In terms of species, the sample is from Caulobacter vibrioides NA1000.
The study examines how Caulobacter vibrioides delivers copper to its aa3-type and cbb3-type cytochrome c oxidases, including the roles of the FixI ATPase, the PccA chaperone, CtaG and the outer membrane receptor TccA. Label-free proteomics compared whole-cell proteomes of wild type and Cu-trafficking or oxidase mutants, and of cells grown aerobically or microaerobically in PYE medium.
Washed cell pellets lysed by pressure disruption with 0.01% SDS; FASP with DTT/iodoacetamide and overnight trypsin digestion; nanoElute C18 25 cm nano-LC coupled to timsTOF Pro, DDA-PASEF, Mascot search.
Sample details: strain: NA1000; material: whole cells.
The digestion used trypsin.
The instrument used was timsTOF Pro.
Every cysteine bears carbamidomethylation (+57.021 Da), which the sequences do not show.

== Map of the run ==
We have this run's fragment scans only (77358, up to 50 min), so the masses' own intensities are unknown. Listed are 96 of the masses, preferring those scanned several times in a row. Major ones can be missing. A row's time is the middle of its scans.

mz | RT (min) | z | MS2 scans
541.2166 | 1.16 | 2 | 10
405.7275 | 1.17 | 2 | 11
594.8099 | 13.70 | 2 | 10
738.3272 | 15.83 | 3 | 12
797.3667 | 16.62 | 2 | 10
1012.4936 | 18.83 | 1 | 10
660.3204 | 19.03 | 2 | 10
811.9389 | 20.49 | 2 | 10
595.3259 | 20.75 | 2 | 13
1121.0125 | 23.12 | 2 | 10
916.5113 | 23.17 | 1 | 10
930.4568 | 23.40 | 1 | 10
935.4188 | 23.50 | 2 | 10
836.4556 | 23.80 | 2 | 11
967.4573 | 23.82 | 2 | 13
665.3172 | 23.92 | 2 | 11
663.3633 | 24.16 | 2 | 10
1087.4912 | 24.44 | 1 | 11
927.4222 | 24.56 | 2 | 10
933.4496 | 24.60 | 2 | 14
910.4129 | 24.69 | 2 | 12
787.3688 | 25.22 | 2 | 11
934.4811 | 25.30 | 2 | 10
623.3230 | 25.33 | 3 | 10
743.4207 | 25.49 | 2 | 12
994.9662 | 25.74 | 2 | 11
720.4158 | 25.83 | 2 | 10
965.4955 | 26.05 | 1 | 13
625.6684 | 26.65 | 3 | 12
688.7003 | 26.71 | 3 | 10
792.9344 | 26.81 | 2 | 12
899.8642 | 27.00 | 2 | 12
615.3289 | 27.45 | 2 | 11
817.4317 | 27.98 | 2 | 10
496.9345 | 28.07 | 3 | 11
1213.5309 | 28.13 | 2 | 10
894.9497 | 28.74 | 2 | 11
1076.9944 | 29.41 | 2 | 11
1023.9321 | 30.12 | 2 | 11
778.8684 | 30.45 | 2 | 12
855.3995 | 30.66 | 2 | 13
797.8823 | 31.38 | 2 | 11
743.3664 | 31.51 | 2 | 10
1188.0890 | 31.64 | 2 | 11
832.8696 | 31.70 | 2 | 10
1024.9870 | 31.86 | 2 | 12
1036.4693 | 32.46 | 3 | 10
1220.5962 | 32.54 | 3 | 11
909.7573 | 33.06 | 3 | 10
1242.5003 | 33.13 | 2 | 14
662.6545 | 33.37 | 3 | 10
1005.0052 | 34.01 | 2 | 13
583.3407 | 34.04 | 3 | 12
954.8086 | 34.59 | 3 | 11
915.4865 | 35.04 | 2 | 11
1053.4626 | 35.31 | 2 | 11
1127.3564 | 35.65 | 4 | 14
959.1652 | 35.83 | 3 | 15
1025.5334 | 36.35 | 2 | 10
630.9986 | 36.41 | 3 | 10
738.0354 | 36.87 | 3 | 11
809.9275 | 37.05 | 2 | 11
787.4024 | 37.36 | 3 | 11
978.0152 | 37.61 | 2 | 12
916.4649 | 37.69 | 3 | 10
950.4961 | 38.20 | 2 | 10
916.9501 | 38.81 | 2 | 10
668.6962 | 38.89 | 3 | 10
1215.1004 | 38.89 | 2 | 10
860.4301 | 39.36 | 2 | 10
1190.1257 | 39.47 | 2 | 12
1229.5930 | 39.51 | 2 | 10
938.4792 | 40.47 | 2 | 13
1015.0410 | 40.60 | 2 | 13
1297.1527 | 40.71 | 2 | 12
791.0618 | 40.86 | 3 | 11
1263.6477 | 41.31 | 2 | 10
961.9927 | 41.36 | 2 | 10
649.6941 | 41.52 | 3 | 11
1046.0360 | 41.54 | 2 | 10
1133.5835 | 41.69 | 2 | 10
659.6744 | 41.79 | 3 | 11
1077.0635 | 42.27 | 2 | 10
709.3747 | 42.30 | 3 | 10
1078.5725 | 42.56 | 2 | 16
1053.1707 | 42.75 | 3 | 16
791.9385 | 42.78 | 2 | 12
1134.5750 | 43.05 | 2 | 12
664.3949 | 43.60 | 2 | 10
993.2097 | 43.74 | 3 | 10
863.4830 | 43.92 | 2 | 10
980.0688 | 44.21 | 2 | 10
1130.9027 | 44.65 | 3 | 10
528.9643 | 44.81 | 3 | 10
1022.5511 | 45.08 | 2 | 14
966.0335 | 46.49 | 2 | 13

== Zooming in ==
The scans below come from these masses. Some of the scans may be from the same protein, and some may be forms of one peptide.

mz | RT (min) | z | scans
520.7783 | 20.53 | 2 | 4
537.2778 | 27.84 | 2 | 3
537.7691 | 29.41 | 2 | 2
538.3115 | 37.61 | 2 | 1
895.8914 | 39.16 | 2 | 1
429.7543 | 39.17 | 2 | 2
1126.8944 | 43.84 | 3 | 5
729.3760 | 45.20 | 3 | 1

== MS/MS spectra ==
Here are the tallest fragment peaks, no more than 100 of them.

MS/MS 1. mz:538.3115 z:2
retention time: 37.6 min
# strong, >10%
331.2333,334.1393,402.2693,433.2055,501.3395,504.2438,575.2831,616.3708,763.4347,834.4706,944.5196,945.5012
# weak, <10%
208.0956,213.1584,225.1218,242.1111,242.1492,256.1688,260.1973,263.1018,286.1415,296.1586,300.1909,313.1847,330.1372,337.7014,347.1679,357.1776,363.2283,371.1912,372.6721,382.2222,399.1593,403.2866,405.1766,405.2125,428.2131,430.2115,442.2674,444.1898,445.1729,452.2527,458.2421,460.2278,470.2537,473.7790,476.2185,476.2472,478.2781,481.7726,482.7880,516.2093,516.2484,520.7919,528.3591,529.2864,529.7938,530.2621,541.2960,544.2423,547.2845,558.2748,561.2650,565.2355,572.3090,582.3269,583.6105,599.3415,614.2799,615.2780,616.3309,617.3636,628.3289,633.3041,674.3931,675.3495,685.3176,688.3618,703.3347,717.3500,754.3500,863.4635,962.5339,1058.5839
Call: LQAFDVAALK (99%)
Peak annotations: y2 260.1973, y3 331.2333, y4 402.2693, y5 501.3395, y6 616.3708, y7 763.4347, y7++ 382.2222, y8 834.4706, y9 962.5339, y9++ 481.7726, b2 242.1492, b3 313.1847, b5 575.2831, y6-NH3 599.3415, y9-H2O 944.5196, y9-NH3 945.5012, b2-NH3 225.1218, b3-NH3 296.1586, a5 547.2845, precursor-NH3++ 529.7938, internal FD 263.1018, internal DVA 286.1415, internal AFD 334.1393, internal DVAA 357.1776, internal AFDV 433.2055

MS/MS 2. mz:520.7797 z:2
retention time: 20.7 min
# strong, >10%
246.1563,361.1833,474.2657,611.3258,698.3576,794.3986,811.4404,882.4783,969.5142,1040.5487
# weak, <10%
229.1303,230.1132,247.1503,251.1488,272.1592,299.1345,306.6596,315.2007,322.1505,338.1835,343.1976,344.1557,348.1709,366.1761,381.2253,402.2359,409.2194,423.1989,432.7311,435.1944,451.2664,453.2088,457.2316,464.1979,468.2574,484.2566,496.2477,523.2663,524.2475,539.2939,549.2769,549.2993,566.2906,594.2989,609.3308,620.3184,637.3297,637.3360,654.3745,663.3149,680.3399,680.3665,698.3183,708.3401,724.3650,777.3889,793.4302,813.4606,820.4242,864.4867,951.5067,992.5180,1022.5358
Call: ASALSHLDAR (99%)
Peak annotations: y2 246.1563, y3 361.1833, y4 474.2657, y5 611.3258, y6 698.3576, y7 811.4404, y8 882.4783, y9 969.5142, b3 230.1132, b4 343.1976, b7 680.3665, y2-NH3 229.1303, y3-NH3 344.1557, y5-NH3 594.2989, y6-H2O 680.3399, y7-H2O 793.4302, y9-H2O 951.5067, b6-H2O 549.2769, b8-H2O 777.3889, a4 315.2007, precursor 1040.5487, internal HL 251.1488, internal SAL 272.1592, internal LSH 338.1835, internal HLD 366.1761, internal ALSH 409.2194, internal LSHL 451.2664, internal SHLD 453.2088

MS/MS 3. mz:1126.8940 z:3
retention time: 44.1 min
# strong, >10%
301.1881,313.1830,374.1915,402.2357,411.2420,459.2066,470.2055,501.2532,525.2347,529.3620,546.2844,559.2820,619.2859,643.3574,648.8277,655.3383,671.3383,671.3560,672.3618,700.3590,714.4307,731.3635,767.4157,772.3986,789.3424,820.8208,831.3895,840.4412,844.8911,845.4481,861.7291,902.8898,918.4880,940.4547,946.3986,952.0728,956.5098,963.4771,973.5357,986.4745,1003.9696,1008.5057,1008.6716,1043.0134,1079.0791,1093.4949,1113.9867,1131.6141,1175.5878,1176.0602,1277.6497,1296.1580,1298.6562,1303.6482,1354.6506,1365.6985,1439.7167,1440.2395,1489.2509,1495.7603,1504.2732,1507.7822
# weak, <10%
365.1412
Call: unknown

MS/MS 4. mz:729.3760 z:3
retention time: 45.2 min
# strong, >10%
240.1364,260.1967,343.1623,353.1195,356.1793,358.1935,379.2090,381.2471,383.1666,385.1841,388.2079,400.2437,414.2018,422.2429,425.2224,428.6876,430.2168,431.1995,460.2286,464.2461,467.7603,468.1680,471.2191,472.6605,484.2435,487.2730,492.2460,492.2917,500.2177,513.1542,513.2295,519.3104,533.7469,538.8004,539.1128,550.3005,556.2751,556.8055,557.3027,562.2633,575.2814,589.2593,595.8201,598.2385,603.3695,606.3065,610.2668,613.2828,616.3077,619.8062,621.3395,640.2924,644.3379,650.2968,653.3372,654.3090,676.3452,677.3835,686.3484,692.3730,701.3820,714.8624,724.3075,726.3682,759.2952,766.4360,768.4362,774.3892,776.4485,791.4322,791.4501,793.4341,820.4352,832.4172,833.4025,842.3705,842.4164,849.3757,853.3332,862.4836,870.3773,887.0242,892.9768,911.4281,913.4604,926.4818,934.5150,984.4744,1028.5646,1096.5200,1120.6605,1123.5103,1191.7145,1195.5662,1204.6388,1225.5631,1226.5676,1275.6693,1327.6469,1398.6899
Call: LGGGAPAAMNAANEVAVAAFLDR (90%)
Peak annotations: y4 550.3005, y5 621.3395, y6 692.3730, y7 791.4322, y8 862.4836, y11 1204.6388, y12 1275.6693, b9 726.3682, b11 911.4281, b13 1096.5200, b14 1225.5631, internal APA 240.1364, internal NEV 343.1623, internal ANEV 414.2018, b14 isotope 1226.5676
Another precursor seems to contribute: TGRPFTGDYAGALLYETLIK, charge 3, m/z 729.39; its peaks: y2 260.1967, y5 603.3695, y6 766.4360, y10 1120.6605, b11 1123.5103

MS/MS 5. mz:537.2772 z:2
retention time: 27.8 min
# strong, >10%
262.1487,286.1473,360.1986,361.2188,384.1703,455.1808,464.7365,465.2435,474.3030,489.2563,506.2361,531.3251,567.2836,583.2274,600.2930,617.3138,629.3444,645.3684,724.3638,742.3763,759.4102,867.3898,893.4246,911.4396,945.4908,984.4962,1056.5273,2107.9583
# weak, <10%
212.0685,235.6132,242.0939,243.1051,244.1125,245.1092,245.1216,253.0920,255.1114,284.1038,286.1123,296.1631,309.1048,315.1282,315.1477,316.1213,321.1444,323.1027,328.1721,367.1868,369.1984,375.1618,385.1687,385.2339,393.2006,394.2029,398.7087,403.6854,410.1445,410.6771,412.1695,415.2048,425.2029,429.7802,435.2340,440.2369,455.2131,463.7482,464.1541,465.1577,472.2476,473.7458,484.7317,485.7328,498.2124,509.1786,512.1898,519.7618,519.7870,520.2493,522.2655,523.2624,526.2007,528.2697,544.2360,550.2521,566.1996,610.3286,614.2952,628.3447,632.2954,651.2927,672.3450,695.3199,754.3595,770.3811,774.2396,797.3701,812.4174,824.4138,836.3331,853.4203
Call: AGWNNGLVSR (99%)
Peak annotations: y2 262.1487, y3 361.2188, y4 474.3030, y5 531.3251, y6 645.3684, y7 759.4102, y8 945.4908, b3 315.1477, y2-NH3 245.1216, y6-NH3 628.3447, y8-NH3++ 464.7365, y9-H2O 984.4962, b5-NH3 526.2007, b6-NH3 583.2274, b7-H2O 695.3199, precursor-H2O++ 528.2697, internal NNG 286.1123

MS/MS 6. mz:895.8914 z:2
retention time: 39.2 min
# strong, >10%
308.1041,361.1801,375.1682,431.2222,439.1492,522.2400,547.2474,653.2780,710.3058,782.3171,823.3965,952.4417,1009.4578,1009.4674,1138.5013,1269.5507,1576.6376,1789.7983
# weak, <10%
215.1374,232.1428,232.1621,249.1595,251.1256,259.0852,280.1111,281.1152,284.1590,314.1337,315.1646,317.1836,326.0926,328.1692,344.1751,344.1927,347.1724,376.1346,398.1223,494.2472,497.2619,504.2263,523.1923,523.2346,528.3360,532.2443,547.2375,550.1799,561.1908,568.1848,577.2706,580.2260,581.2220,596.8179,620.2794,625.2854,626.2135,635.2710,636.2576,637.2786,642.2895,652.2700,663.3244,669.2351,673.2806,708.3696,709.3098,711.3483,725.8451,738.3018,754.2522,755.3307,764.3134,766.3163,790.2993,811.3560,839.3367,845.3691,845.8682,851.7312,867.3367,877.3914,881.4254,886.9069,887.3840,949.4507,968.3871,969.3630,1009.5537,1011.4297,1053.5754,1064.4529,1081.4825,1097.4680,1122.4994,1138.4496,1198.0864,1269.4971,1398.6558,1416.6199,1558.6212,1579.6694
Call: TICFMEGELYDAEGR (99%)
Peak annotations: y2 232.1428, y3 361.1801, y5 547.2474, y6 710.3058, y7 823.3965, y8 952.4417, y9 1009.4578, y10 1138.5013, y11 1269.5507, y11++ 635.2710, y12 1416.6199, y13 1576.6376, y14++ 845.3691, b2 215.1374, b3 375.1682, b4 522.2400, b5 653.2780, b6 782.3171, b7 839.3367, b8 968.3871, b9 1081.4825, y13-H2O 1558.6212, b4-H2O 504.2263, b6-H2O 764.3134, a3 347.1724, a4 494.2472, a5 625.2854, precursor-NH3++ 887.3840, internal CF-CO 280.1111, internal CF 308.1041, internal CFM 439.1492, y14++ isotope 845.8682

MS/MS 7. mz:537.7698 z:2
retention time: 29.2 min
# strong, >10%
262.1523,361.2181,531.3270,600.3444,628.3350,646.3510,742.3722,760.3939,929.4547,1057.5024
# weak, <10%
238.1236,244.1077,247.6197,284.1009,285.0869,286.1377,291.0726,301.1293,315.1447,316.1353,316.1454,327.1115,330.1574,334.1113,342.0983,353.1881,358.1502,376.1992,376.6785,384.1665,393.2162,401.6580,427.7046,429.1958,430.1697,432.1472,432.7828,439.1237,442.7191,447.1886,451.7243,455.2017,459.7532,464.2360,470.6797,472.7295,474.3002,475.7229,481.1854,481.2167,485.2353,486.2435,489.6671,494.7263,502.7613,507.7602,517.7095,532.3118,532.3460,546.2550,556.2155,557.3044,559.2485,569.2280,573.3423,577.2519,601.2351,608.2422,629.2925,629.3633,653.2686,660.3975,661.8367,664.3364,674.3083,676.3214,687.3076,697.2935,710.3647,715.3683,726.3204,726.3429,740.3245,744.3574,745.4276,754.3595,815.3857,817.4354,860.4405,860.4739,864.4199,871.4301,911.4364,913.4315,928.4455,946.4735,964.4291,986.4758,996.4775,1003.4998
Relative to scan 5, this peptide measures about 0.99 Da heavier. Recurring here: scan 5's b3, y2, y3, y4 and y5. Shifted by that mass: that scan's y6 to 646.3510, y7 to 760.3939, y8 to 946.4735.
Call: AGWNN(deam)GLVSR (99%)
Peak annotations: y2 262.1523, y3 361.2181, y4 474.3002, y5 531.3270, y6 646.3510, y7 760.3939, y8 946.4735, y9 1003.4998, b3 315.1447, b6 601.2351, y6-H2O 628.3350, y7-H2O 742.3722, y8-NH3 929.4547, y9-NH3 986.4758, b7-NH3 697.2935, internal GW 244.1077, internal N(deam)GL 286.1377, internal WN 301.1293, internal GWN 358.1502

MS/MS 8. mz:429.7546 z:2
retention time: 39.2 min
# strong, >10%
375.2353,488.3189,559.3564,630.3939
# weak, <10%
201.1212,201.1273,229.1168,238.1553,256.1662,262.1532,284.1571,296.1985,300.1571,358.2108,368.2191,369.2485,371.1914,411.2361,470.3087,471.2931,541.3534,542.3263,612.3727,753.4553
Call: DLAALLSR (99%)
Peak annotations: y2 262.1532, y3 375.2353, y4 488.3189, y5 559.3564, y6 630.3939, b2 229.1168, b3 300.1571, b4 371.1914, y3-NH3 358.2108, y4-H2O 470.3087, y4-NH3 471.2931, y5-H2O 541.3534, y5-NH3 542.3263, a2 201.1212, internal LAA 256.1662, internal LAAL 369.2485

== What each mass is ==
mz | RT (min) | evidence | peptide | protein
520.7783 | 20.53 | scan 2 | ASALSHLDAR | Ubiquinone biosynthesis protein COQ9 (A0A0H3CD66)
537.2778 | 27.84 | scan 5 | AGWNNGLVSR | Ubiquinone biosynthesis protein COQ9 (A0A0H3CD66)
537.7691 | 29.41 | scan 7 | AGWNN(deam)GLVSR | Ubiquinone biosynthesis protein COQ9 (A0A0H3CD66)
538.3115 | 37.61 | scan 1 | LQAFDVAALK | Ubiquinone biosynthesis protein COQ9 (A0A0H3CD66)
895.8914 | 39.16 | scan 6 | TICFMEGELYDAEGR | PaaI-family thioesterase (A0A0H3C978)
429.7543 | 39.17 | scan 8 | DLAALLSR | Ubiquinone biosynthesis protein COQ9 (A0A0H3CD66)
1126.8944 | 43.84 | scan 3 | unknown | -
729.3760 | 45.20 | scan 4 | LGGGAPAAMNAANEVAVAAFLDR | dxr

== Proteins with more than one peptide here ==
- Scans 1, 2, 5, 7 and 8: 4 peptides of Ubiquinone biosynthesis protein COQ9 (CCNA_03405, A0A0H3CD66). These scans cover residues 38-47, 69-76, 86-95 and 182-191 of its 225 residues.